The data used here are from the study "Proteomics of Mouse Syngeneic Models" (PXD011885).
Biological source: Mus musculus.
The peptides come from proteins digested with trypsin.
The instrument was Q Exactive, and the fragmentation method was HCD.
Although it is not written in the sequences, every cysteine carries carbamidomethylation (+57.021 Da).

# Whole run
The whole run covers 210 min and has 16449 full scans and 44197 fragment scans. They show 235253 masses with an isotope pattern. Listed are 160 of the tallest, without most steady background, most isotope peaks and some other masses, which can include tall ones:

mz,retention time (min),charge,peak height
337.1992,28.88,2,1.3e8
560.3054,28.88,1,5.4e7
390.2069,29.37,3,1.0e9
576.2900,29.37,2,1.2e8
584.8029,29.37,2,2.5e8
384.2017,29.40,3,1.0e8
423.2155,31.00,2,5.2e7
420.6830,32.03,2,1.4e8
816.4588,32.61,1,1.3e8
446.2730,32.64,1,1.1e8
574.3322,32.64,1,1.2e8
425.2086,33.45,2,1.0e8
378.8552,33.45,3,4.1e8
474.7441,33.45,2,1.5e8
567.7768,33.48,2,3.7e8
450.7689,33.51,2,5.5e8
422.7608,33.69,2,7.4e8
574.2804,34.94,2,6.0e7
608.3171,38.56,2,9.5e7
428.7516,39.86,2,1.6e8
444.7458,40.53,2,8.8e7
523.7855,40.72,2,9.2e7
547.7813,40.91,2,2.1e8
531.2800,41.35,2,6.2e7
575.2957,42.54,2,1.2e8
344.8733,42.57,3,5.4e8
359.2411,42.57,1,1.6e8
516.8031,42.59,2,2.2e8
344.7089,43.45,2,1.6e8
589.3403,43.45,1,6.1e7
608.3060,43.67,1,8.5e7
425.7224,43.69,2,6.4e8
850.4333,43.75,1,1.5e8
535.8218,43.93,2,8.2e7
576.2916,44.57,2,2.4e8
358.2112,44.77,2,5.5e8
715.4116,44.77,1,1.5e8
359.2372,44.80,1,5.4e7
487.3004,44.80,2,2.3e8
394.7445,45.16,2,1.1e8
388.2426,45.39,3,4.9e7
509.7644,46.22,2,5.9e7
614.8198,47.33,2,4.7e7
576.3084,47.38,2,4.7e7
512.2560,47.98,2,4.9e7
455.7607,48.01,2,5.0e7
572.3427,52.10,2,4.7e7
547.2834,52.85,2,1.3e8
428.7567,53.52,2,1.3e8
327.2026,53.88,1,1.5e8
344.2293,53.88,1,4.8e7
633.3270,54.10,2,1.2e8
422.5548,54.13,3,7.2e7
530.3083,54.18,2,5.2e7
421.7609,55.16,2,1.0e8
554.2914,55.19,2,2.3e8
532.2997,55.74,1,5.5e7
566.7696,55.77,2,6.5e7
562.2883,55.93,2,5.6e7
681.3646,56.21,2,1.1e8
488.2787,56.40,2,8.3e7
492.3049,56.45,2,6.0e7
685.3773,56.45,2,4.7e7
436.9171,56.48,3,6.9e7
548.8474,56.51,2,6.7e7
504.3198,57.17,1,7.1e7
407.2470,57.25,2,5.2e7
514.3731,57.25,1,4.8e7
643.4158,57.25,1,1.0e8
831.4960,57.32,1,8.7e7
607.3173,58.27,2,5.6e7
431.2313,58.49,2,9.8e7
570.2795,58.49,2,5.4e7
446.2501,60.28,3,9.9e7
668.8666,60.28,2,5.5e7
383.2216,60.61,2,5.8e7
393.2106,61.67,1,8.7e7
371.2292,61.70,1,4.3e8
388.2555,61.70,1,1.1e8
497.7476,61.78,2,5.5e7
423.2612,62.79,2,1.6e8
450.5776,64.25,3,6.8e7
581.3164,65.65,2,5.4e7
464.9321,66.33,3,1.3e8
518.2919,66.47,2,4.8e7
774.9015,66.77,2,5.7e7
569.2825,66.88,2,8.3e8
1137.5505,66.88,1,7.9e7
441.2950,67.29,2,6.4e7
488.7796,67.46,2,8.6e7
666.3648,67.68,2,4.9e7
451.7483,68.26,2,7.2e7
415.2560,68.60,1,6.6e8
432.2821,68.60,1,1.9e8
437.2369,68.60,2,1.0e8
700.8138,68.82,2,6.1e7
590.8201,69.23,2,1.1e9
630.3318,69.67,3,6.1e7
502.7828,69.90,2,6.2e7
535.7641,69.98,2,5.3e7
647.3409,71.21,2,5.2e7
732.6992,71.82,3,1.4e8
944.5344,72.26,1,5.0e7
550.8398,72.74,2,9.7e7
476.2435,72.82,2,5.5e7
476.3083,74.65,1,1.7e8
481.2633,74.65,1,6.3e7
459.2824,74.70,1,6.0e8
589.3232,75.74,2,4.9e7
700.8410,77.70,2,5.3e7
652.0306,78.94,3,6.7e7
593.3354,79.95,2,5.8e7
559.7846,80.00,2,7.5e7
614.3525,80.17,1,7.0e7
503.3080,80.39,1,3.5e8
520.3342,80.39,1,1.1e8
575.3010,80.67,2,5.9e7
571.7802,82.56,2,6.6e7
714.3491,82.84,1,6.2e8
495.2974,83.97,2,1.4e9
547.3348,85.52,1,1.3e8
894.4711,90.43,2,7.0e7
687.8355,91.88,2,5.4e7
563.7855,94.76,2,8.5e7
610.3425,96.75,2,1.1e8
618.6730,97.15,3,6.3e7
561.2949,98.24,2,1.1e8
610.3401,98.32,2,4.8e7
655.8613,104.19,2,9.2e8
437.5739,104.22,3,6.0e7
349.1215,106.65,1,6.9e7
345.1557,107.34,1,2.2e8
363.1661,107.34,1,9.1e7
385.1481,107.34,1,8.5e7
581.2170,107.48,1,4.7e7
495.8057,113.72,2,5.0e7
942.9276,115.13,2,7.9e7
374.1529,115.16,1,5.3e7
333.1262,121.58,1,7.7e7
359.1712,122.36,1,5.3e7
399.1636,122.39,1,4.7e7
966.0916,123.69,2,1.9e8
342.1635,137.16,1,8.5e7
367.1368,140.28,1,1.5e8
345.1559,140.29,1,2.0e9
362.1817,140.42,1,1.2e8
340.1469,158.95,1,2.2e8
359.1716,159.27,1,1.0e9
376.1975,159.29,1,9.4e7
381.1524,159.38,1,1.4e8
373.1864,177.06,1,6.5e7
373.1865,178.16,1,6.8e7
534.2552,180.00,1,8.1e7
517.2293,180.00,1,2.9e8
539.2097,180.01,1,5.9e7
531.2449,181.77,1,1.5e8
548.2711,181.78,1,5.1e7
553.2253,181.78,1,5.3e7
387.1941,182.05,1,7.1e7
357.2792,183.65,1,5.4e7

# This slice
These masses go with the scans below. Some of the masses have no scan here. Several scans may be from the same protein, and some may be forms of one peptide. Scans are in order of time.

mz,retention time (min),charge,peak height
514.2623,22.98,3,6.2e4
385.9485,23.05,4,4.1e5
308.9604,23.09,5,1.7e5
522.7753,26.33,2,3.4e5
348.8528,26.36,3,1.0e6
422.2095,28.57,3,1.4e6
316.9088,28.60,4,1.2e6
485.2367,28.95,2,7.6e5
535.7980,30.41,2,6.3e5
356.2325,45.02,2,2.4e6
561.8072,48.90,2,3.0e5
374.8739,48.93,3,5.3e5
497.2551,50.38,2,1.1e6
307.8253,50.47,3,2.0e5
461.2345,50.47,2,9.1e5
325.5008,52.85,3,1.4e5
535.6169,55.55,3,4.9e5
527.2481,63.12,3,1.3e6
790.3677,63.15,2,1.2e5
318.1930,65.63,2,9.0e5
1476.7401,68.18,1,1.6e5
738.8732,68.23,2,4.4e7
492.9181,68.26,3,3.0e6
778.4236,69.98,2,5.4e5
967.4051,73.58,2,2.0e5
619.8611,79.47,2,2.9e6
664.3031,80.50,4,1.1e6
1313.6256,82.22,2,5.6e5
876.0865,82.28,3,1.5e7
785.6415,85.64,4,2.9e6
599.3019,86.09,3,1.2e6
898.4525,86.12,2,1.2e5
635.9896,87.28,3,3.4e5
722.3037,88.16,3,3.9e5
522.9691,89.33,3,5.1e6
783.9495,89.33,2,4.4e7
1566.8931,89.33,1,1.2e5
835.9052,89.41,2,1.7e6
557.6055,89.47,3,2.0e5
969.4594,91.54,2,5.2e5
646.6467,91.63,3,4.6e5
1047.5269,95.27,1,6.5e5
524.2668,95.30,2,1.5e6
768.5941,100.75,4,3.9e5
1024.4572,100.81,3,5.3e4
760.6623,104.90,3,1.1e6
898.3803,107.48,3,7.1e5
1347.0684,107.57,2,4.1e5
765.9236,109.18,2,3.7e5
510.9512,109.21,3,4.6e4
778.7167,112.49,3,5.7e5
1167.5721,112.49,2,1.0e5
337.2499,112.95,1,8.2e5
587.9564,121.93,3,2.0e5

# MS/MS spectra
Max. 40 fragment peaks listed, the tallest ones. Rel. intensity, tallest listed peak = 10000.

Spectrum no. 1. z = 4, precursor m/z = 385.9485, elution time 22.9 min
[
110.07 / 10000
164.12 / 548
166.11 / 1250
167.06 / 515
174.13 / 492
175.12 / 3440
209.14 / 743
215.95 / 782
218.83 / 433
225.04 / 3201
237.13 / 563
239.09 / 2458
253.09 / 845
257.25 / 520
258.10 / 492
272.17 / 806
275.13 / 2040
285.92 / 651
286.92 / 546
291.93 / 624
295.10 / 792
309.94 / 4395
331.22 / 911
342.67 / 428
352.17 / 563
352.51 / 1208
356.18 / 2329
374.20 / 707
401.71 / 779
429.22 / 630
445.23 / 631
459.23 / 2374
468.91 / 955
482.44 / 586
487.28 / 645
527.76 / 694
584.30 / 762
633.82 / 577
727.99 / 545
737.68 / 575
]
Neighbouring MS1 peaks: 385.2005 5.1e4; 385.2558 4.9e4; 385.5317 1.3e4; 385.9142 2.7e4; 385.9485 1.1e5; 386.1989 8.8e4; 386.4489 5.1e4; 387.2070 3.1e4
Fragment matches:
110.07  imm. H
166.11  y2²⁺
175.12  y1
209.14  internal HV-CO
237.13  internal HV
253.09  internal HD
275.13  b2
331.22  y2
352.17  y8³⁺
356.18  b3-H2O
374.20  b3
401.71  y6²⁺
429.22  y3-NH3
459.23  y7²⁺
487.28  b4
527.76  y8²⁺
584.30  y9²⁺
Match: HHVLHDQEVDRR (very likely, 90%)
Protein: 2-oxoglutarate dehydrogenase-like, mitochondrial (Ogdhl, B2RXT3)

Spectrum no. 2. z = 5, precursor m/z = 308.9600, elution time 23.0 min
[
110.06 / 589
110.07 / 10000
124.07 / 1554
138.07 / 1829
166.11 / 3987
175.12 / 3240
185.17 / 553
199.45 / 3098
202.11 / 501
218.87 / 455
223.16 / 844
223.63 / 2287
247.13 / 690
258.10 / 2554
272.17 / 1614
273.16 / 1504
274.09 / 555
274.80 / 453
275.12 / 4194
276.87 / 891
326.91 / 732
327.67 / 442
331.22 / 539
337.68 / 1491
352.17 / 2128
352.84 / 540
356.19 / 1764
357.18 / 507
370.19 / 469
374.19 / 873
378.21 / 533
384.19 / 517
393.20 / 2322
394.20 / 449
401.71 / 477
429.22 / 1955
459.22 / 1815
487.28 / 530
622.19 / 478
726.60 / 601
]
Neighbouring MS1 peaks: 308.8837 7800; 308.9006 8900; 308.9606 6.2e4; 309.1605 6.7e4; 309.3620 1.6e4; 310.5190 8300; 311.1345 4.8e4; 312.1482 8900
The same neutral mass as scan 1, in a different charge state and at about the same time. The peaks in common include scan 1's b3, b4, y1, y2, y2²⁺, y6²⁺, y7²⁺ and y8³⁺.
Fragment matches:
110.07  imm. H
138.07  b2²⁺
166.11  y2²⁺
175.12  y1
223.63  y3²⁺
247.13  b6³⁺
273.16  y4²⁺
275.12  b2
331.22  y2
337.68  y5²⁺
352.17  y8³⁺
356.19  b3-H2O
370.19  b6²⁺
374.19  b3
393.20  y6-NH3²⁺
401.71  y6²⁺
429.22  y3-NH3
459.22  y7²⁺
487.28  b4
Match: HHVLHDQEVDRR (very likely, 90%)
Protein: 2-oxoglutarate dehydrogenase-like, mitochondrial (Ogdhl, B2RXT3)

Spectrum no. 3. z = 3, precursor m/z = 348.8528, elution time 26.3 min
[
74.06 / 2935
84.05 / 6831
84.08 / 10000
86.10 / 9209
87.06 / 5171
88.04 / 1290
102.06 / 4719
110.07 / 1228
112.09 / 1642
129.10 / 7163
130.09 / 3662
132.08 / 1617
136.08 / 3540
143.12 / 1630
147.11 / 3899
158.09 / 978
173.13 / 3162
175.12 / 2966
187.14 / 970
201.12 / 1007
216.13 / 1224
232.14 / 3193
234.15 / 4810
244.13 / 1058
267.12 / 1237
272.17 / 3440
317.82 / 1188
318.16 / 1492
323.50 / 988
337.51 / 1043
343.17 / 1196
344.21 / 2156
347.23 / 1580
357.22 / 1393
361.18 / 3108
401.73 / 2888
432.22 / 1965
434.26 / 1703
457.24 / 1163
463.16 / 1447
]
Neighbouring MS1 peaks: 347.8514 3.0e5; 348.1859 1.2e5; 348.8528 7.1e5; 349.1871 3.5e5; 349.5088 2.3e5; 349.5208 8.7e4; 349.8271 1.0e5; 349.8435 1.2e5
Fragment matches:
74.06  y1²⁺
84.05  imm. Q-NH3
84.08  imm. K-NH3
86.10  imm. L/I
87.06  a1
88.04  imm. D
112.09  imm. R-NH3
129.10  y1-H2O
130.09  y1-NH3
147.11  y1
216.13  y2-H2O
234.15  y2
344.21  y6²⁺
347.23  y3
401.73  y7²⁺
434.26  y4
457.24  y8-NH3²⁺
Match: NQDRPSLSK (near certain, 99%)
Protein: Ceramide synthase 4 (Cers4, Q9D6J1)

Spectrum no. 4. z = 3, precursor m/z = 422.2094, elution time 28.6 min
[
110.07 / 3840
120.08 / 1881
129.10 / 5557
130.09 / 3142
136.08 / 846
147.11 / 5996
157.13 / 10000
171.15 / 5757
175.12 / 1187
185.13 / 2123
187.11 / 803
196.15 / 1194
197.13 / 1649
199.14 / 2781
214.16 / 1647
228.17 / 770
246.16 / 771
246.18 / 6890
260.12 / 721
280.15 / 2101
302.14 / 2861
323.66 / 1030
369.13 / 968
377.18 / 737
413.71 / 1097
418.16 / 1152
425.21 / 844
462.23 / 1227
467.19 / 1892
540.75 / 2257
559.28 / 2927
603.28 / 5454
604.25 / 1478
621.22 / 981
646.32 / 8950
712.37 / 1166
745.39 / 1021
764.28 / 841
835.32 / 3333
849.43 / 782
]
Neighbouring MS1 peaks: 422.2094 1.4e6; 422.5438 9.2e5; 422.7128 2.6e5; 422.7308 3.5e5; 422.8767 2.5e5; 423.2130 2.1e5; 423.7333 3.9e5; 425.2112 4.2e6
Fragment matches:
110.07  imm. H
129.10  y1-H2O
130.09  y1-NH3
147.11  y1
157.13  a2
185.13  b2
228.17  a3
246.18  y2
369.13  internal ACH
425.21  y7²⁺
467.19  internal HDVD
540.75  y9²⁺
712.37  y6
849.43  y7
Match: ALACHHDVDVK (near certain, 99%)
Protein: Armadillo repeat-containing protein 10 (Armc10, Q9D0L7)

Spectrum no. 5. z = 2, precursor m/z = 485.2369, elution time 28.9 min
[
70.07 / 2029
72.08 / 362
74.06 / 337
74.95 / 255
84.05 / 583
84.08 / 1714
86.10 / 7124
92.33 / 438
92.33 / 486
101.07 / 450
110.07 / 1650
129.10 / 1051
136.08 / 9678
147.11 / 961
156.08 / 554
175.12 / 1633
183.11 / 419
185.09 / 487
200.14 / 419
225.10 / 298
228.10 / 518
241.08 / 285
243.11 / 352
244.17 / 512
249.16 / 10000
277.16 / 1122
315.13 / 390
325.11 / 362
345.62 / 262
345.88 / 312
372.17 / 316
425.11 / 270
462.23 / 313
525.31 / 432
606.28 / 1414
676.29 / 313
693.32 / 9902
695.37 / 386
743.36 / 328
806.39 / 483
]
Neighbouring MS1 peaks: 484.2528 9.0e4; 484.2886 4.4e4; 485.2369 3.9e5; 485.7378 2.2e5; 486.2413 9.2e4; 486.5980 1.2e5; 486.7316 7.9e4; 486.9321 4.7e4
Fragment matches:
84.05  imm. E-H2O
86.10  imm. L/I
136.08  imm. Y
175.12  y1
249.16  a2
277.16  b2
462.23  y4
606.28  y6
676.29  y7-NH3
693.32  y7
806.39  y8
Match: YISGSSAER (near certain, 99%)
Protein: Rhomboid domain-containing protein 2 (Rhbdd2, Q8VEK2)

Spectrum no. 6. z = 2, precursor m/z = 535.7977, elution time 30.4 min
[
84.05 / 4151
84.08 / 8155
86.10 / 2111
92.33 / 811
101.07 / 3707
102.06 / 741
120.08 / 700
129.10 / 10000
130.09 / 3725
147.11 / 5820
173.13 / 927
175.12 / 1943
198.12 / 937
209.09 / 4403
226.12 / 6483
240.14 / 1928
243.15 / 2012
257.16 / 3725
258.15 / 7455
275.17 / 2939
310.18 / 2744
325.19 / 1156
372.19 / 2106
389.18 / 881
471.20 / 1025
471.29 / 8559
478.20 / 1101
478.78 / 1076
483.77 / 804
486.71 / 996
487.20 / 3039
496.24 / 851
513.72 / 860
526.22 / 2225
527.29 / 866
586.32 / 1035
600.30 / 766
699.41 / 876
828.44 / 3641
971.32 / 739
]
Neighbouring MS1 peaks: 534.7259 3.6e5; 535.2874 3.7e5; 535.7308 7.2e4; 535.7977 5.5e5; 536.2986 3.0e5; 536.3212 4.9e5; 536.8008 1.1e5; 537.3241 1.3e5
Fragment matches:
84.05  imm. E-H2O
84.08  imm. K-NH3
86.10  imm. L/I
101.07  imm. Q
102.06  imm. E
129.10  y1-H2O
130.09  y1-NH3
147.11  y1
226.12  b2-NH3
243.15  b2
257.16  y2-H2O
258.15  y2-NH3
275.17  y2
325.19  internal PVQ
372.19  b3
471.29  y4
478.78  y8²⁺
527.29  parent-NH3²⁺
586.32  y5
600.30  b5
699.41  y6
828.44  y7
Match: NKELDPVQK (near certain, 99%)
Protein: ATP synthase peripheral stalk subunit F6, mitochondrial (Atp5pf, P97450)

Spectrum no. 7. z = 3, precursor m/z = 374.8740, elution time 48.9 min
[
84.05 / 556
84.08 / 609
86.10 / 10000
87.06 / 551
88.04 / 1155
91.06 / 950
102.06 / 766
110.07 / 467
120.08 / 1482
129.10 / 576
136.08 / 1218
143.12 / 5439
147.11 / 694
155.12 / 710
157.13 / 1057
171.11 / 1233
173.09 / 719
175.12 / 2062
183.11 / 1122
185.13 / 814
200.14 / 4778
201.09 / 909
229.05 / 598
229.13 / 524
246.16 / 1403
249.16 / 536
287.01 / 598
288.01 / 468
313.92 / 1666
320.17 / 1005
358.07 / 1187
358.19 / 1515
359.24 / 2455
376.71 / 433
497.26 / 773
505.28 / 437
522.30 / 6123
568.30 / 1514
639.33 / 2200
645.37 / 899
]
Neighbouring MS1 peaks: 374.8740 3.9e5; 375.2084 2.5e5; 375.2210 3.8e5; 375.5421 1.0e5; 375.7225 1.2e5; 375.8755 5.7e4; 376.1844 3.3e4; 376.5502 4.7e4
Fragment matches:
84.05  imm. E-H2O
86.10  imm. L/I
87.06  imm. N
102.06  imm. E
110.07  imm. H
143.12  a2
157.13  internal AL-CO
171.11  b2
173.09  internal EA-CO
175.12  y1
185.13  internal AL
201.09  internal EA
229.13  y2-NH3
246.16  y2
320.17  y6²⁺
376.71  y7²⁺
497.26  y4
568.30  y5
639.33  y6
Match: GLEALAANHAR (near certain, 99%)
Protein: Tyrosine--tRNA ligase, mitochondrial (Yars2, Q8BYL4)

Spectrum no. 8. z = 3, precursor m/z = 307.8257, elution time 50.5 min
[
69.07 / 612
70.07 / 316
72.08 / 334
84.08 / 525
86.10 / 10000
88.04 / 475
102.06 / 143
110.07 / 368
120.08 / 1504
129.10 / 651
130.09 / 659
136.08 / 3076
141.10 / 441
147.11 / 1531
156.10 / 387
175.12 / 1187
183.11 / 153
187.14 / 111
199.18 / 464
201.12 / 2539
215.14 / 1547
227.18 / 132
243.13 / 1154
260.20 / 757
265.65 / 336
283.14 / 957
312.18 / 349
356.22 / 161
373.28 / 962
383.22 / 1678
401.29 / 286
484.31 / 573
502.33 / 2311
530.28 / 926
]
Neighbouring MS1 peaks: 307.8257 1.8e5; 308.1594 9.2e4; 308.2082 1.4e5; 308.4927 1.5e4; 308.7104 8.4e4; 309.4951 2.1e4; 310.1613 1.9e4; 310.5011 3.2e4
Fragment matches:
86.10  imm. L/I
88.04  a1
110.07  imm. H
120.08  imm. F
136.08  imm. Y
175.12  y1
201.12  a2
265.65  y4²⁺
312.18  y2
383.22  y3
530.28  y4
Match: DIYFAHR (very likely, 95%)
Protein: Sphingomyelin phosphodiesterase 2 (Smpd2, O70572)

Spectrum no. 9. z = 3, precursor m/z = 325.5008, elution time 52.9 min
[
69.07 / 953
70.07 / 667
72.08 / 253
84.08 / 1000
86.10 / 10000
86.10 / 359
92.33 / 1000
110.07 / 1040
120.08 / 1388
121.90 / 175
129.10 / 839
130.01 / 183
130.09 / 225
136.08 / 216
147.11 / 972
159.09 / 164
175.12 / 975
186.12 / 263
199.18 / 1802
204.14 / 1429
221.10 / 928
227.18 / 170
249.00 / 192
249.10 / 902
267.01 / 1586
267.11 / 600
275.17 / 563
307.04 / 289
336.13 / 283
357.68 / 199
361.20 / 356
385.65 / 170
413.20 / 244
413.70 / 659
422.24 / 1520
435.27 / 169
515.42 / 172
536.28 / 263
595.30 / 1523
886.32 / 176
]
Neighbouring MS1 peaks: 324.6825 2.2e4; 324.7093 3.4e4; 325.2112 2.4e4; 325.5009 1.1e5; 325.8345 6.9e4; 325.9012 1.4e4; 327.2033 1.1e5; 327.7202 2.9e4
Fragment matches: none
Match: no confident match

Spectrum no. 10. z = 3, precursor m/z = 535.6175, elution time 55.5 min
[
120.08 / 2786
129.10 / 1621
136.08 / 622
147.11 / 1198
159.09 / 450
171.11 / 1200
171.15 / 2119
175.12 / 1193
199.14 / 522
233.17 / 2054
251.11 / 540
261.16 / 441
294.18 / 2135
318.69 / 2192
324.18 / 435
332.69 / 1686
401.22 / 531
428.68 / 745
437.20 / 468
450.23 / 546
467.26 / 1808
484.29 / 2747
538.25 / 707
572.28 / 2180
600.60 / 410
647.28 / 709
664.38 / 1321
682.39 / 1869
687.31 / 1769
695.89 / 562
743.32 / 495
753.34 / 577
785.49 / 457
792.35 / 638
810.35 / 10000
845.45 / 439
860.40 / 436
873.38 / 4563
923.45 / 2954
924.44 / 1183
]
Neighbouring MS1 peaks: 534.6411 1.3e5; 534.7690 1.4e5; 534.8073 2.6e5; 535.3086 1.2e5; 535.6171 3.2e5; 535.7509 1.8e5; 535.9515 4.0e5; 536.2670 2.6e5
Fragment matches:
120.08  imm. F
129.10  y1-H2O
147.11  y1
171.11  internal LG
294.18  y2
332.69  b6-H2O²⁺
450.23  y12³⁺
467.26  b4-NH3
484.29  b4
538.25  y4
664.38  b6-H2O
682.39  b6
753.34  y6
792.35  y7-H2O
810.35  y7
923.45  y8
Match: KQINPTLGSQEDFK (near certain, 99%)
Protein: Amino acid transporter heavy chain SLC3A2 (Slc3a2, P10852)

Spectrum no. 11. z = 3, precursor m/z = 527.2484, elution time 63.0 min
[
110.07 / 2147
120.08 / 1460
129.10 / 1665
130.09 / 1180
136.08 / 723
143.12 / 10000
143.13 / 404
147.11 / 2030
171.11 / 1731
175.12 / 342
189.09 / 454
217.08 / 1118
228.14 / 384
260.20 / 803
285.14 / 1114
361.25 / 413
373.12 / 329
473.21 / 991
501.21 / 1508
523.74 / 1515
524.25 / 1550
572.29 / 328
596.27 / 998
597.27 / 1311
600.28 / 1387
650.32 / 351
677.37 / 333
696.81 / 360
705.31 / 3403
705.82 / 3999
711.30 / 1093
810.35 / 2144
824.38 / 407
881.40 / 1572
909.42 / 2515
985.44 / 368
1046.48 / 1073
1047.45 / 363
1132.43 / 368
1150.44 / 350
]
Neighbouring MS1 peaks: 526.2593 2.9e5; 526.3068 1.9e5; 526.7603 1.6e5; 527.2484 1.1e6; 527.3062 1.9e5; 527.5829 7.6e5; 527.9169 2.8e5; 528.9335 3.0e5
Fragment matches:
110.07  imm. H
120.08  imm. F
129.10  y1-H2O
130.09  y1-NH3
143.12  a2
147.11  y1
171.11  b2
189.09  internal SE-CO
217.08  internal SE
260.20  y2
285.14  internal FH
361.25  y3
501.21  internal SEFH
523.74  y8²⁺
524.25  y8²⁺ iso1
597.27  y9²⁺
650.32  y5
705.31  y11²⁺
705.82  y11²⁺ iso1
810.35  y6
909.42  y7
1046.48  y8
Match: AVSEFHVCCETLK (near certain, 99%)
Protein: Sphingomyelin phosphodiesterase 2 (Smpd2, O70572)

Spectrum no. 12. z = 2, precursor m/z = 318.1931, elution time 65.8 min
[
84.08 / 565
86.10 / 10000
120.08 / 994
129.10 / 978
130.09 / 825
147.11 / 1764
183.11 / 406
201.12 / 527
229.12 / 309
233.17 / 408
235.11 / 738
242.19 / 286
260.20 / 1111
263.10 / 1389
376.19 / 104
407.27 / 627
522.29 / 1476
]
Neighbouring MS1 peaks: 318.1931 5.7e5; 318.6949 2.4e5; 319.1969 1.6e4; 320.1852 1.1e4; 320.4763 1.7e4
Fragment matches: none
Match: no peptide assigned

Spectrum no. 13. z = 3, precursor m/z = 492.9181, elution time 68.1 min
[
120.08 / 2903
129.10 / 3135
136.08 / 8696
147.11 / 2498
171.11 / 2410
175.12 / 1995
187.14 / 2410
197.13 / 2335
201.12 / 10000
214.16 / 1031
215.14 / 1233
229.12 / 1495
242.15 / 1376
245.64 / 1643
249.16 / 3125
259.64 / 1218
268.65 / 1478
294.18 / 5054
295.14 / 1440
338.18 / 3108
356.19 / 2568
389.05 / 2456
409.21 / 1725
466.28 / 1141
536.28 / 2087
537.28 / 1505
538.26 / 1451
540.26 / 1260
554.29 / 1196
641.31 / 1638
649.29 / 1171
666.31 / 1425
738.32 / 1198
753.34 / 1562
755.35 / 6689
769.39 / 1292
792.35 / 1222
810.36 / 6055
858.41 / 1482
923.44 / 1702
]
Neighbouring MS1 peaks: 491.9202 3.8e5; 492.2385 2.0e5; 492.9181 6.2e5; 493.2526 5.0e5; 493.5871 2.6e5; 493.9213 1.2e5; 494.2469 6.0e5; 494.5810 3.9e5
Against scan 10, the neutral mass is about 128.10 Da lighter. The peaks in common include scan 10's y1, y2, y6, y7 and y8. Shifted by that mass: that scan's b4 to 356.19 (b3 here), b6 to 554.29 (b5 here).
Fragment matches:
120.08  imm. F
129.10  y1-H2O
147.11  y1
214.16  a2
242.15  b2
294.18  y2
338.18  b3-H2O
356.19  b3
409.21  y3
536.28  b5-H2O
537.28  b5-NH3
554.29  b5
649.29  y5-NH3
666.31  y5
753.34  y6
792.35  y7-H2O
810.36  y7
923.44  y8
Match: QINPTLGSQEDFK (near certain, 99%)
Protein: Amino acid transporter heavy chain SLC3A2 (Slc3a2, P10852)

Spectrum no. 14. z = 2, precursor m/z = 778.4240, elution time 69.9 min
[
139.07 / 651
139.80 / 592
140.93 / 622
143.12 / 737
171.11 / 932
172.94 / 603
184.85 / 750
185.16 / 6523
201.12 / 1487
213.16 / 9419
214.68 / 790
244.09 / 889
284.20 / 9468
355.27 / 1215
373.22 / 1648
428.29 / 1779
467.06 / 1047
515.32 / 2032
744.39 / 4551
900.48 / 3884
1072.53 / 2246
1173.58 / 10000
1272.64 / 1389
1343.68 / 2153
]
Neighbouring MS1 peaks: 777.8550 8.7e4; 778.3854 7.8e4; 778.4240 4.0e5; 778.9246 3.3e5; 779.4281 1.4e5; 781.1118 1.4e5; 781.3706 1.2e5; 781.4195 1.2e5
Fragment matches:
143.12  internal VA-CO
171.11  internal VA
185.16  a2
201.12  internal VT
213.16  b2
284.20  b3
428.29  y4
515.32  y5
744.39  y7
900.48  y9
1072.53  y11
1173.58  y12
1272.64  y13
1343.68  y14
Match: IVAVTGDGVNDSPALK (near certain, 99%)
Protein: Sodium/potassium-transporting ATPase subunit alpha-1 (Atp1a1, Q8VDN2) (or a close relative)

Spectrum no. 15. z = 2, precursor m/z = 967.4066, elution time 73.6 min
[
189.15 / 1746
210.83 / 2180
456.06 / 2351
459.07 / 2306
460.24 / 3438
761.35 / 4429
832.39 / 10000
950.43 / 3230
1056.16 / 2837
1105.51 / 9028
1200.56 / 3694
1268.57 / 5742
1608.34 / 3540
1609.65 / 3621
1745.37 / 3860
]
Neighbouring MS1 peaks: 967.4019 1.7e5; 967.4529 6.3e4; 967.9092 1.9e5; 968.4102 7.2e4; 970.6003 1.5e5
Fragment matches:
761.35  y8
832.39  y9
1105.51  y11
1268.57  y12
Match: DDSGQYYCIASNDAGAAR (toss-up, 60%) or another sequence or form (toss-up, 40%)
Protein: Junctional adhesion molecule C (Jam3, Q9D8B7), if the peptide is right

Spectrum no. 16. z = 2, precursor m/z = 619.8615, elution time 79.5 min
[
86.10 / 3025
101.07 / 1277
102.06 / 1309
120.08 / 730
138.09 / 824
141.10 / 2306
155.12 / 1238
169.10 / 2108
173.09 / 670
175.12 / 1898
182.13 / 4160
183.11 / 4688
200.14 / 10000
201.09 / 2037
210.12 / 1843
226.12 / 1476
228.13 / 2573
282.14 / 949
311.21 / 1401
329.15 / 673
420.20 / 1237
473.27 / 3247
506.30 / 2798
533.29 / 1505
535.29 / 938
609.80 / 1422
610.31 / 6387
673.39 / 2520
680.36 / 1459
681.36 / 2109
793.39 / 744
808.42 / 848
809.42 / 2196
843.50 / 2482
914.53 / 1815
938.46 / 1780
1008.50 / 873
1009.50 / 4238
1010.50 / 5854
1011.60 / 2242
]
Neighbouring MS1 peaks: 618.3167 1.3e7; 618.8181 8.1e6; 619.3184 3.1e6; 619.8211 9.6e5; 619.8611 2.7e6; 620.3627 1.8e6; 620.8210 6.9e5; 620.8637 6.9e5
Fragment matches:
86.10  imm. L/I
200.14  a2
210.12  b2-H2O
226.12  internal PAG
228.13  b2
473.27  y5
506.30  y11²⁺
673.39  y7
843.50  y9
914.53  y10
Match: NLPAGISLPASAK (very likely, 90%)
Protein: Amino acid transporter heavy chain SLC3A2 (Slc3a2, P10852)

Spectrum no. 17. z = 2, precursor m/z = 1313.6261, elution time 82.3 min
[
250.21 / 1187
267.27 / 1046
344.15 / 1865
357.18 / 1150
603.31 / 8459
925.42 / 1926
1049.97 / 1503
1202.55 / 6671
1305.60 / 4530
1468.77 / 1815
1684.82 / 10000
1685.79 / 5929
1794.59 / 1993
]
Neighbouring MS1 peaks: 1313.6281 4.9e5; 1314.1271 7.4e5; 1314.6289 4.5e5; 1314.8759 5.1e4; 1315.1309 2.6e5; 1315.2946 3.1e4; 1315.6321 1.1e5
Fragment matches:
344.15  b3
357.18  internal ELN
603.31  y7
925.42  b8-NH3
1202.55  y13
1684.82  y17
Match: DVELNELEPEKQPMNAADGAAAGEK (toss-up, 60%) or another sequence or form (toss-up, 40%)
Protein: Amino acid transporter heavy chain SLC3A2 (Slc3a2, P10852), if the peptide is right

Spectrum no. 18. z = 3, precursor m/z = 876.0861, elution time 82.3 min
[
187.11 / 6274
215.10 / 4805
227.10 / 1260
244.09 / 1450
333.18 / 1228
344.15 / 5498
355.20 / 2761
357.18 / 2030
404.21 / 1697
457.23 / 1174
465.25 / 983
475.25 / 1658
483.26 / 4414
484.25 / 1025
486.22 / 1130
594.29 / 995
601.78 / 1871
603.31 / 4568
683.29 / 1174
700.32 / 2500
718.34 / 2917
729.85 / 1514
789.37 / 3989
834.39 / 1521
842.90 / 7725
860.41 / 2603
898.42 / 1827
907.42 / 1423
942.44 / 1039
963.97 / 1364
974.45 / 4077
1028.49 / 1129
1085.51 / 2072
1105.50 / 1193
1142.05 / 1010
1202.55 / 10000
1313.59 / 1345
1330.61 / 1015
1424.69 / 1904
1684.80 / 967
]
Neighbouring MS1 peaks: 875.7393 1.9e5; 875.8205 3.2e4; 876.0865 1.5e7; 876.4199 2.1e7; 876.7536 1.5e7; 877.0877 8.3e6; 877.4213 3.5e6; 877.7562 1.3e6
Fragment matches:
187.11  a2
215.10  b2
227.10  internal EP
244.09  internal NE
333.18  y3
344.15  b3
355.20  internal PEK
357.18  internal ELN
404.21  y4
457.23  b4
475.25  y5
483.26  internal PEKQ
486.22  internal ELNE
601.78  y13²⁺
603.31  y7
683.29  b6-NH3
700.32  b6
718.34  y8
729.85  y15²⁺
789.37  y9
834.39  y17-NH3²⁺
842.90  y17²⁺
860.41  y10
898.42  y18-H2O²⁺
907.42  y18²⁺
942.44  b8
963.97  y19²⁺
974.45  y11
1028.49  y20²⁺
1085.51  y21²⁺
1105.50  y12
1142.05  y22²⁺
1202.55  y13
1313.59  y14-NH3
1330.61  y14
1424.69  b12
1684.80  y17
Match: DVELNELEPEKQPMNAADGAAAGEK (near certain, 99%)
Protein: Amino acid transporter heavy chain SLC3A2 (Slc3a2, P10852)

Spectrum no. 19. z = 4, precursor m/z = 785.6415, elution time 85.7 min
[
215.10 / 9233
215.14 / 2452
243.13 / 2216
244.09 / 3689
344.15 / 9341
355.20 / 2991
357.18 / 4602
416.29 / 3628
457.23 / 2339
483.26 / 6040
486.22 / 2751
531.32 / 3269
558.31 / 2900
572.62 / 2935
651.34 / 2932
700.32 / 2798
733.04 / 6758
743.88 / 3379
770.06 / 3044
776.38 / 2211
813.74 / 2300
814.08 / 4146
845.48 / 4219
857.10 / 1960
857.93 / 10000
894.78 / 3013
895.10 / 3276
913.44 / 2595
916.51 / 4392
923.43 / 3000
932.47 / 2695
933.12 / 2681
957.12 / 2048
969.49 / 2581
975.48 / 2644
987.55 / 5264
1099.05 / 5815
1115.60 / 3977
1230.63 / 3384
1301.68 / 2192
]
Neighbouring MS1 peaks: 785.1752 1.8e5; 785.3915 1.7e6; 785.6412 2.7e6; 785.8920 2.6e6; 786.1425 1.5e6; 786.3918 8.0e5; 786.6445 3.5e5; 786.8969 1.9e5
Fragment matches:
215.10  b2
215.14  internal EL-CO
243.13  internal EL
244.09  internal NE
344.15  b3
355.20  internal PEK
357.18  internal ELN
416.29  y4
457.23  b4
483.26  internal PEKQ
486.22  internal ELNE
531.32  y5
558.31  y12²⁺
651.34  y14²⁺
700.32  b6
733.04  y22³⁺
743.88  y16²⁺
813.74  y24³⁺
814.08  y24³⁺ iso1
845.48  y8
857.93  y18²⁺
894.78  y26³⁺
913.44  y19-NH3²⁺
916.51  y9
932.47  y27³⁺
975.48  y28³⁺
987.55  y10
1099.05  y22²⁺
1115.60  y12
1230.63  y13
1301.68  y14
Match: DVELNELEPEKQPMNAADGAAAGEKN[Deamidated]GLVK via the M+1 peak (likely, 80%) or another sequence or form (long shot, 20%)
Protein: Amino acid transporter heavy chain SLC3A2 (Slc3a2, P10852), if the peptide is right

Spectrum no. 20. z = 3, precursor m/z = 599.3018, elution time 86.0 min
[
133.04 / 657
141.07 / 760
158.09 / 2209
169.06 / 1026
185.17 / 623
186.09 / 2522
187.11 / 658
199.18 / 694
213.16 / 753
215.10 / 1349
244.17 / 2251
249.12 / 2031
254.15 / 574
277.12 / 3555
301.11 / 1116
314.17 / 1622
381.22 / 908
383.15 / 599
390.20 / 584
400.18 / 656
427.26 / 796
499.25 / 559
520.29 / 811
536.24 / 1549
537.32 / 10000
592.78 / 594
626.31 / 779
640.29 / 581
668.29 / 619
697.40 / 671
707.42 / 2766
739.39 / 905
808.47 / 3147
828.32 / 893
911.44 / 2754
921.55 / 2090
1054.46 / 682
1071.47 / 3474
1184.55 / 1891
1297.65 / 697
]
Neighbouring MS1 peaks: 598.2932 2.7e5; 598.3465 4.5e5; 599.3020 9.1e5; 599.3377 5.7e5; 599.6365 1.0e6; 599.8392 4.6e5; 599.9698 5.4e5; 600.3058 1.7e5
Fragment matches:
133.04  imm. C(cam)
158.09  a2
169.06  b2-NH3
185.17  internal VL-CO
186.09  b2
187.11  internal DV-CO
213.16  internal VL
215.10  internal DV
244.17  y2
301.11  b3
314.17  internal DVV
381.22  y3
383.15  b4-NH3
400.18  b4
427.26  internal DVVL
499.25  b5
536.24  y9²⁺
592.78  y10²⁺
626.31  y5
707.42  b7-H2O
739.39  y6
911.44  y8
1054.46  y9-NH3
1071.47  y9
1184.55  y10
1297.65  y11
Match: NADVVLLCGDLNMHPK (near certain, 99%)
Protein: Sphingomyelin phosphodiesterase 2 (Smpd2, O70572)

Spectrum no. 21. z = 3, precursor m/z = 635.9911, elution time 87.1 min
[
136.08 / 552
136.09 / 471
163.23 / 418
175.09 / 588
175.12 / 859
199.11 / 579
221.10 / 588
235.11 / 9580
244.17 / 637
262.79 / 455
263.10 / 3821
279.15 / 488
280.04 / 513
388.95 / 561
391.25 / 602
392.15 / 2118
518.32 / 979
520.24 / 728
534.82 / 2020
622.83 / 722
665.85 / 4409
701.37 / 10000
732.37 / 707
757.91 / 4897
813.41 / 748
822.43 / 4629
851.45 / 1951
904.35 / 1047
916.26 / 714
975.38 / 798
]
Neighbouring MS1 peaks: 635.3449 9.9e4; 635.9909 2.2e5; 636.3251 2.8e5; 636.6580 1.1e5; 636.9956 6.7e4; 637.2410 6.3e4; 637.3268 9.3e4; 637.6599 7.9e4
Fragment matches:
175.12  y1
235.11  a2
263.10  b2
392.15  b3
518.32  y4
665.85  y11²⁺
701.37  y12²⁺
757.91  y13²⁺
822.43  y14²⁺
Match: DFELASTQQRPDMVLR (very likely, 90%)
Protein: TBC1 domain family member 20 (Tbc1d20, Q9D9I4)

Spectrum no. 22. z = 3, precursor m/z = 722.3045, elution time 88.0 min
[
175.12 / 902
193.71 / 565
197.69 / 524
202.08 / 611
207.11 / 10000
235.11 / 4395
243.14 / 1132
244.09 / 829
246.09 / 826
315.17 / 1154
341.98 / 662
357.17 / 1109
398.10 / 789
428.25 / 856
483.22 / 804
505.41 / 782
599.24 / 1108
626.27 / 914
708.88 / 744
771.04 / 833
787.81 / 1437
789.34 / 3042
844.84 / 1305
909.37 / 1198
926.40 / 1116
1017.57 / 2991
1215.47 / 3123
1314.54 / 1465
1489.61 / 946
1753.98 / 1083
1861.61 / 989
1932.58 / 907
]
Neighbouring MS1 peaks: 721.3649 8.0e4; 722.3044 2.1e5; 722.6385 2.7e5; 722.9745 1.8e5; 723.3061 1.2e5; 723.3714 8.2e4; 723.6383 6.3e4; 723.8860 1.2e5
Fragment matches:
175.12  y1
207.11  a2
235.11  b2
243.14  internal LE
244.09  internal EN
246.09  internal NM
599.24  y8-H2O²⁺
626.27  y4
787.81  y11²⁺
789.34  y5
844.84  y12²⁺
909.37  y13²⁺
926.40  y6
1215.47  y8
1314.54  y9
Match: SFLENMEVECHYQCYR (near certain, 99%)
Protein: Cytochrome c oxidase assembly factor 7 (Coa7, Q921H9)

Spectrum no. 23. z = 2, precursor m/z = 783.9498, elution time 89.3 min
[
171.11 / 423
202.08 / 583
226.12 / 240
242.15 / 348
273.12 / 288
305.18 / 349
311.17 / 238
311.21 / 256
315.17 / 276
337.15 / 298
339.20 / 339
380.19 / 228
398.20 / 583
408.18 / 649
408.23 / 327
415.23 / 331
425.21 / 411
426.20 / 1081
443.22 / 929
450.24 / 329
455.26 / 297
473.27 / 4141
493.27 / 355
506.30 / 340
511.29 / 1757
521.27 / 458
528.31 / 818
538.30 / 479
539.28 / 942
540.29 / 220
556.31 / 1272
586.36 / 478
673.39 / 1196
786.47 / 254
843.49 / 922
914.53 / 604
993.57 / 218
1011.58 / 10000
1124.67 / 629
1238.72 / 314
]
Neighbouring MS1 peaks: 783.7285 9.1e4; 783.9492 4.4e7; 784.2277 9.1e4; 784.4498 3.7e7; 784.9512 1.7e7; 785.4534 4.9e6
Compared with scan 16, this peptide measures about 328.18 Da heavier. Recurring here: that scan's y5, y7, y9, y10 and y11²⁺. Shifted by that mass: scan 16's b2 to 556.31 (b6 here).
Fragment matches:
171.11  b2
202.08  internal SN
226.12  internal PAG
242.15  b3
273.12  internal ASN
305.18  y3
311.17  b4-H2O
315.17  internal SNL
339.20  internal LPAG
415.23  a5
425.21  b5-H2O
426.20  b5-NH3
443.22  b5
455.26  y5-H2O
473.27  y5
506.30  y11²⁺
528.31  a6
538.30  b6-H2O
539.28  b6-NH3
556.31  b6
586.36  y6
673.39  y7
786.47  y8
843.49  y9
914.53  y10
993.57  y11-H2O
1011.58  y11
1124.67  y12
1238.72  y13
Match: LGASNLPAGISLPASAK (near certain, 99%)
Protein: Amino acid transporter heavy chain SLC3A2 (Slc3a2, P10852)

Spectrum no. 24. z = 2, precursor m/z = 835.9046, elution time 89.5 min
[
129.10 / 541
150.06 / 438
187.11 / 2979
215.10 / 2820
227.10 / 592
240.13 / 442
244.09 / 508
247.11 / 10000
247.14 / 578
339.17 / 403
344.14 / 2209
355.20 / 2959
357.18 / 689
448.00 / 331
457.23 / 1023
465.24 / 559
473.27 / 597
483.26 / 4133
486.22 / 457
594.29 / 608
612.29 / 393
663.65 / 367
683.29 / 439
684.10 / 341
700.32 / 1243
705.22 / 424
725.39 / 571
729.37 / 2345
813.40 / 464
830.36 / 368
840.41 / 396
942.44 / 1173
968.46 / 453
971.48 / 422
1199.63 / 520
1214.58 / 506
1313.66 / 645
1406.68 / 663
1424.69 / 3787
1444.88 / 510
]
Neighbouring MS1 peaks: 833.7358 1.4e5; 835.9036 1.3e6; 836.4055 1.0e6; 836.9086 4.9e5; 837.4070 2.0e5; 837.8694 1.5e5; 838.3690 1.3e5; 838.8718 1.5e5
Relative to scan 18, this peptide measures about 955.44 Da lighter. Recurring here: scan 18's b2, b3, b4, b6, b8 and b12. Shifted by that mass: that scan's y12 to 150.06 (y1 here), y13 to 247.11 (y2 here), y17 to 729.37 (y6 here).
Fragment matches:
150.06  y1
187.11  a2
215.10  b2
227.10  internal EP
244.09  internal NE
247.11  y2
339.17  internal ELN-H2O
344.14  b3
355.20  internal PEK
357.18  internal ELN
457.23  b4
483.26  internal PEKQ
486.22  internal ELNE
683.29  b6-NH3
700.32  b6
729.37  y6
813.40  b7
942.44  b8
971.48  y8
1214.58  y10
1406.68  b12-H2O
1424.69  b12
Match: DVELNELEPEKQPM (near certain, 99%)
Protein: Amino acid transporter heavy chain SLC3A2 (Slc3a2, P10852)

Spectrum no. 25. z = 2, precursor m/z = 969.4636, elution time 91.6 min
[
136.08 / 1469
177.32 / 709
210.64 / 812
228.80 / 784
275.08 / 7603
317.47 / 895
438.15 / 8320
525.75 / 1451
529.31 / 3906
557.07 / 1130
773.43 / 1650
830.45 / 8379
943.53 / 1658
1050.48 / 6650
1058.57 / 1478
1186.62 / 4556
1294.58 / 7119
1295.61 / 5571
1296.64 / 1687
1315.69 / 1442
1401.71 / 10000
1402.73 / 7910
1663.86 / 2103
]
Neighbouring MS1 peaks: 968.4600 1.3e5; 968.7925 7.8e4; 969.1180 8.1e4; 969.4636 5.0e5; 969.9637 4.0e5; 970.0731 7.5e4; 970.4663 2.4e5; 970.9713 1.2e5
Fragment matches:
136.08  imm. Y
275.08  b2
438.15  b3
529.31  y5
773.43  y7
830.45  y8
943.53  y9
1058.57  y10
1186.62  y11
1401.71  y13
1663.86  y15
Match: NCYVSQQDLGPFPSGIR (near certain, 99%)
Protein: Sphingomyelin phosphodiesterase 2 (Smpd2, O70572)

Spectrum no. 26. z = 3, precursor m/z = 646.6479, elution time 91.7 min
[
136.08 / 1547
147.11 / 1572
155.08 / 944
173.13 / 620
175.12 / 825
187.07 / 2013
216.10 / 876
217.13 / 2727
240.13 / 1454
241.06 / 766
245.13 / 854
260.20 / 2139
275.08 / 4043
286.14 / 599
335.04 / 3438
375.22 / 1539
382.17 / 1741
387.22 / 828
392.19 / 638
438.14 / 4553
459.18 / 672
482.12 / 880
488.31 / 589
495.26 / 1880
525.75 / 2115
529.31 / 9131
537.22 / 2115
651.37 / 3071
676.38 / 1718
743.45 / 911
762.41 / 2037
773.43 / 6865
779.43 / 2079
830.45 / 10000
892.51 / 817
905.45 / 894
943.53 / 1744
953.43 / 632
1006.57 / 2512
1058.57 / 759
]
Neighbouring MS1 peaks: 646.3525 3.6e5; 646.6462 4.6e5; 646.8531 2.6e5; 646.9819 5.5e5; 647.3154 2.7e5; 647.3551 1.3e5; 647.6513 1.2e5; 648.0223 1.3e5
The same neutral mass as scan 25, in a different charge state and at about the same time. Recurring here: that scan's b2, b3, y5, y7, y8, y9 and y10.
Fragment matches:
136.08  imm. Y
155.08  internal GP
175.12  y1
216.10  internal SQ
217.13  internal PF-CO
245.13  internal PF
275.08  b2
286.14  internal DLG
387.22  y7²⁺
438.14  b3
459.18  internal SQQD
529.31  y5
537.22  b4
676.38  y6
773.43  y7
830.45  y8
943.53  y9
1058.57  y10
Match: NCYVSQQDLGPFPSGIR (near certain, 99%)
Protein: Sphingomyelin phosphodiesterase 2 (Smpd2, O70572)

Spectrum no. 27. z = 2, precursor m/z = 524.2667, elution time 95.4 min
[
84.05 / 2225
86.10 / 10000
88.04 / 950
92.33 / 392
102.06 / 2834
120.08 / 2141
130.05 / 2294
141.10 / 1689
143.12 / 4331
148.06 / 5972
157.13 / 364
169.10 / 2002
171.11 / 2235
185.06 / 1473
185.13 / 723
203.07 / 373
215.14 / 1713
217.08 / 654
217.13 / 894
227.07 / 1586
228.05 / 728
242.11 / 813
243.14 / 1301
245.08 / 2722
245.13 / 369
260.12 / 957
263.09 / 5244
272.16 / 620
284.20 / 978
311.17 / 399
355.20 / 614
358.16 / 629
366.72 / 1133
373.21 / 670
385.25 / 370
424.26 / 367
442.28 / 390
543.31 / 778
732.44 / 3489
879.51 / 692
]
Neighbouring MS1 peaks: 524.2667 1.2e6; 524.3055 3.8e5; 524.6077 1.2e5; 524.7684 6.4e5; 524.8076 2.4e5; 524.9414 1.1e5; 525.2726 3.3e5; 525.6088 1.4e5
Fragment matches:
84.05  imm. E-H2O
86.10  imm. L/I
88.04  imm. D
102.06  imm. E
130.05  y1-H2O
143.12  a2
148.06  y1
157.13  internal AL-CO
171.11  b2
185.13  internal AL
215.14  internal LT
242.11  internal TSA-H2O
243.14  internal LE
245.08  y2-H2O
260.12  internal TSA
263.09  y2
272.16  internal SAL
284.20  b3
358.16  internal LED
373.21  internal LTSA
385.25  b4
543.31  b6
Match: GILTSALEDE (near certain, 99%)
Protein: Phosphatidate cytidylyltransferase 2 (Cds2, Q99L43)

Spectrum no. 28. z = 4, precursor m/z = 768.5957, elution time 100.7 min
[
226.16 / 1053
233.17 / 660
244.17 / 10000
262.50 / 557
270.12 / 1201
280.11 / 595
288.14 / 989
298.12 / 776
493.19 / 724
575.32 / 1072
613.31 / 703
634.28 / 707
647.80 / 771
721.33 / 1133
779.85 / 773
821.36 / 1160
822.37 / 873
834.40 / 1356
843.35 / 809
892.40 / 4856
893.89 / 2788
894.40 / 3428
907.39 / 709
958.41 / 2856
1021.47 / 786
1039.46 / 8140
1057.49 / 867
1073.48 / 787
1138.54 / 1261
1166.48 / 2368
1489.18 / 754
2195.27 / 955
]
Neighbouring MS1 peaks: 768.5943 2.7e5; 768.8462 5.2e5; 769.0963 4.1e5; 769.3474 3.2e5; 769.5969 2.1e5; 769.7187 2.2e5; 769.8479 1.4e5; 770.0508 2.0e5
Fragment matches:
226.16  y2-H2O
244.17  y2
288.14  a2
298.12  b2-H2O
493.19  internal TEDF
575.32  y5
634.28  b11-H2O²⁺
647.80  y12²⁺
721.33  y13²⁺
821.36  b7-H2O
843.35  y15²⁺
892.40  b8-H2O
893.89  y16²⁺
907.39  y8
958.41  y17²⁺
1039.46  b9-H2O
1057.49  b9
1138.54  b10-H2O
1166.48  y11
Match: EWTGLHDAFVETEDFKGSDDGCTMVPK (very likely, 90%)
Protein: Sphingomyelin phosphodiesterase 2 (Smpd2, O70572)

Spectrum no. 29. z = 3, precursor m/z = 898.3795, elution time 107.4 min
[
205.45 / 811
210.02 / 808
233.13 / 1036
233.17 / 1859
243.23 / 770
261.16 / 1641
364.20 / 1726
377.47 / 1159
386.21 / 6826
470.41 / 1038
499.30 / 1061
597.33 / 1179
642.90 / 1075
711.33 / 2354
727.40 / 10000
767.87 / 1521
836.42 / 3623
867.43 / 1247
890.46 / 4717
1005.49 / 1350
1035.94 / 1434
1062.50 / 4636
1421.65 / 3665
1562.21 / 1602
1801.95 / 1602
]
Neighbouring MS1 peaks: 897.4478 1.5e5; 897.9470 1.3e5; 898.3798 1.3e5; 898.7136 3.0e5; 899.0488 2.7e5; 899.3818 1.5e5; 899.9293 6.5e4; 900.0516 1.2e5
Fragment matches:
364.20  y6²⁺
386.21  y3
499.30  y4
727.40  y6
890.46  y7
1005.49  y8
1062.50  y9
Match: VEDYEPYPDDGMGYGDYPMLPNR (very likely, 90%)
Protein: NADH dehydrogenase [ubiquinone] 1 beta subcomplex subunit 8, mitochondrial (Ndufb8, Q9D6J5)

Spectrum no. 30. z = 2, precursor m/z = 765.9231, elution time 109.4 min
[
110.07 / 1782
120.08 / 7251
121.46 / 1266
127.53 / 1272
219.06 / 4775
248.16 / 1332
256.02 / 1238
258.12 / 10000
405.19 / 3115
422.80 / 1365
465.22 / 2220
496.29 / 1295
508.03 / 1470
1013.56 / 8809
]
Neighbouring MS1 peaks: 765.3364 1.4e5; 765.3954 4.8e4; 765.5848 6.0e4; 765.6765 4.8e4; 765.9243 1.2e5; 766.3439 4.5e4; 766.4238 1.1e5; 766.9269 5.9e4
Fragment matches:
120.08  imm. F
248.16  y2
258.12  b2
405.19  b3
1013.56  y10
Match: AWFLPAQADIVATK (very likely, 90%)
Protein: Amino acid transporter heavy chain SLC3A2 (Slc3a2, P10852)

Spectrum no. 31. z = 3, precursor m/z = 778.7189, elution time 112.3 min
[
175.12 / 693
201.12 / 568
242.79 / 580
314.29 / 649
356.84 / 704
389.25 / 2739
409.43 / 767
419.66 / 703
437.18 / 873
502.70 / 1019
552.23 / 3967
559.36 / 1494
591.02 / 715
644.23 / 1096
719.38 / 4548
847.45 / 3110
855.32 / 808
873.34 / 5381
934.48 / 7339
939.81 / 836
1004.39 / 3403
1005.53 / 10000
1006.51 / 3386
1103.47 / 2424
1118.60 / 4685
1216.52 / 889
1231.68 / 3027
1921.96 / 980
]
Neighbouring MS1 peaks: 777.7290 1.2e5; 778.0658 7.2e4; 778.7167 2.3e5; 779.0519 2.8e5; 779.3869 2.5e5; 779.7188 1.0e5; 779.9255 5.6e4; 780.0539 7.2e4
Fragment matches:
175.12  y1
389.25  y3
559.36  y5
644.23  b5
719.38  y6
847.45  y7
855.32  b7-H2O
873.34  b7
934.48  y8
1004.39  b8
1005.53  y9
1118.60  y10
1231.68  y11
Match: QCPEETQMVLLASQCGLTLR (near certain, 99%)
Protein: Ceramide synthase 4 (Cers4, Q9D6J1)

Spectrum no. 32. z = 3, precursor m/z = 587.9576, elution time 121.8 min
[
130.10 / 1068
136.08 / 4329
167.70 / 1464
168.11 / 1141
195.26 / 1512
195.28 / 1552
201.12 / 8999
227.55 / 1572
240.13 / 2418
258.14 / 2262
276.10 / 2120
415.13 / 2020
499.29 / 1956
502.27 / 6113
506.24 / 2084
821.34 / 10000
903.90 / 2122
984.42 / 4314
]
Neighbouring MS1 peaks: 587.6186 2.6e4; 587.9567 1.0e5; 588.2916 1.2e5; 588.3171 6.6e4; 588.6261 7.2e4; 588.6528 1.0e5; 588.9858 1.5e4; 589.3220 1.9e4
Fragment matches:
136.08  imm. Y
201.12  internal SL
240.13  b3-H2O
258.14  b3
506.24  y4
821.34  y7
984.42  y8
Match: GSLFFLLYGEECAQK (very likely, 90%)
Protein: Armadillo repeat-containing protein 10 (Armc10, Q9D0L7)

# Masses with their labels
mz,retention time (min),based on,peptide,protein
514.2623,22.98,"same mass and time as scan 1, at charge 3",HHVLHDQEVDRR,Ogdhl
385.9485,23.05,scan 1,HHVLHDQEVDRR,Ogdhl
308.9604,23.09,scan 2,HHVLHDQEVDRR,Ogdhl
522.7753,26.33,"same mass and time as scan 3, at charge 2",NQDRPSLSK,Cers4
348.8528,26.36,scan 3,NQDRPSLSK,Cers4
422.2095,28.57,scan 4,ALACHHDVDVK,Armc10
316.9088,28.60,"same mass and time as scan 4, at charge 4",ALACHHDVDVK,Armc10
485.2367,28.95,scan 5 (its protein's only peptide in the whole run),YISGSSAER,Rhbdd2 (rests on one peptide)
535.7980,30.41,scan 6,NKELDPVQK,Atp5pf
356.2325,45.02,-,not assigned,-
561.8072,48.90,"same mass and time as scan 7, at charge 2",GLEALAANHAR,Yars2
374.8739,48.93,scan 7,GLEALAANHAR,Yars2
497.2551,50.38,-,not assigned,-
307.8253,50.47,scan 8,DIYFAHR,Smpd2
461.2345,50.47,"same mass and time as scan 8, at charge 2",DIYFAHR,Smpd2
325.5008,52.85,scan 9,not assigned,-
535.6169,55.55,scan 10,KQINPTLGSQEDFK,Slc3a2
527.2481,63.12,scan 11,AVSEFHVCCETLK,Smpd2
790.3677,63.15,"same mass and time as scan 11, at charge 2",AVSEFHVCCETLK,Smpd2
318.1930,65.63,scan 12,not assigned,-
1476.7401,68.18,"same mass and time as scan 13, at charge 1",QINPTLGSQEDFK,Slc3a2
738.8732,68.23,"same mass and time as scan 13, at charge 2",QINPTLGSQEDFK,Slc3a2
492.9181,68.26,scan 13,QINPTLGSQEDFK,Slc3a2
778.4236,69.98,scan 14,IVAVTGDGVNDSPALK,Atp1a1 (or a close relative)
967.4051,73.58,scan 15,DDSGQYYCIASNDAGAAR (uncertain),"Jam3, if the peptide is right"
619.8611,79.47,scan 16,NLPAGISLPASAK,Slc3a2
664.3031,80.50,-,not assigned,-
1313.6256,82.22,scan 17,DVELNELEPEKQPMNAADGAAAGEK (uncertain),"Slc3a2, if the peptide is right"
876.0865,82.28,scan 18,DVELNELEPEKQPMNAADGAAAGEK,Slc3a2
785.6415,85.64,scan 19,DVELNELEPEKQPMNAADGAAAGEKN[Deamidated]GLVK via the M+1 peak (uncertain),"Slc3a2, if the peptide is right"
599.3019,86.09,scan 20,NADVVLLCGDLNMHPK,Smpd2
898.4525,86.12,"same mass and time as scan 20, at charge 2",NADVVLLCGDLNMHPK,Smpd2
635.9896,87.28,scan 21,DFELASTQQRPDMVLR,Tbc1d20
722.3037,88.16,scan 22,SFLENMEVECHYQCYR,Coa7
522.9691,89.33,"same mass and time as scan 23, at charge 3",LGASNLPAGISLPASAK,Slc3a2
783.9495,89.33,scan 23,LGASNLPAGISLPASAK,Slc3a2
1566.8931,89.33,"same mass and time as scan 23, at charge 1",LGASNLPAGISLPASAK,Slc3a2
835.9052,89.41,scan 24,DVELNELEPEKQPM,Slc3a2
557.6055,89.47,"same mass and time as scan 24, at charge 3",DVELNELEPEKQPM,Slc3a2
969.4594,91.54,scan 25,NCYVSQQDLGPFPSGIR,Smpd2
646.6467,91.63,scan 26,NCYVSQQDLGPFPSGIR,Smpd2
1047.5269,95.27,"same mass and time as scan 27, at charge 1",GILTSALEDE,Cds2
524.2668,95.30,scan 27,GILTSALEDE,Cds2
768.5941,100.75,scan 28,EWTGLHDAFVETEDFKGSDDGCTMVPK,Smpd2
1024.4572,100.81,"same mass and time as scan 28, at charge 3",EWTGLHDAFVETEDFKGSDDGCTMVPK,Smpd2
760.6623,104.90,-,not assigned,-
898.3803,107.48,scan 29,VEDYEPYPDDGMGYGDYPMLPNR,Ndufb8
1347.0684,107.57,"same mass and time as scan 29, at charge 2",VEDYEPYPDDGMGYGDYPMLPNR,Ndufb8
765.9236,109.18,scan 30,AWFLPAQADIVATK,Slc3a2
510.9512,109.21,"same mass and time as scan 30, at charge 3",AWFLPAQADIVATK,Slc3a2
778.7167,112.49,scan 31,QCPEETQMVLLASQCGLTLR,Cers4
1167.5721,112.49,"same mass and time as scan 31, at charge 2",QCPEETQMVLLASQCGLTLR,Cers4
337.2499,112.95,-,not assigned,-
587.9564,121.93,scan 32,GSLFFLLYGEECAQK,Armc10

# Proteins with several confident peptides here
- Scans 3 and 31: 2 peptides of Ceramide synthase 4 (Cers4, Q9D6J1). These scans cover residues 93-112 and 123-131 of its 393 residues.
- Scans 4 and 32: 2 peptides of Armadillo repeat-containing protein 10 (Armc10, Q9D0L7). These scans cover residues 269-283 and 286-296 of its 306 residues.
- Scans 8, 11, 20, 25, 26 and 28: 5 peptides of Sphingomyelin phosphodiesterase 2 (Smpd2, O70572). These scans cover residues 146-152, 169-184, 193-236 and 244-256 of its 419 residues.
- Scans 10, 13, 16, 18, 23, 24 and 30: 7 peptides of Amino acid transporter heavy chain SLC3A2 (Slc3a2, P10852). These scans cover residues 11-35, 171-184, 210-223 and 471-487 of its 526 residues. Scans 17 and 19 may belong here too.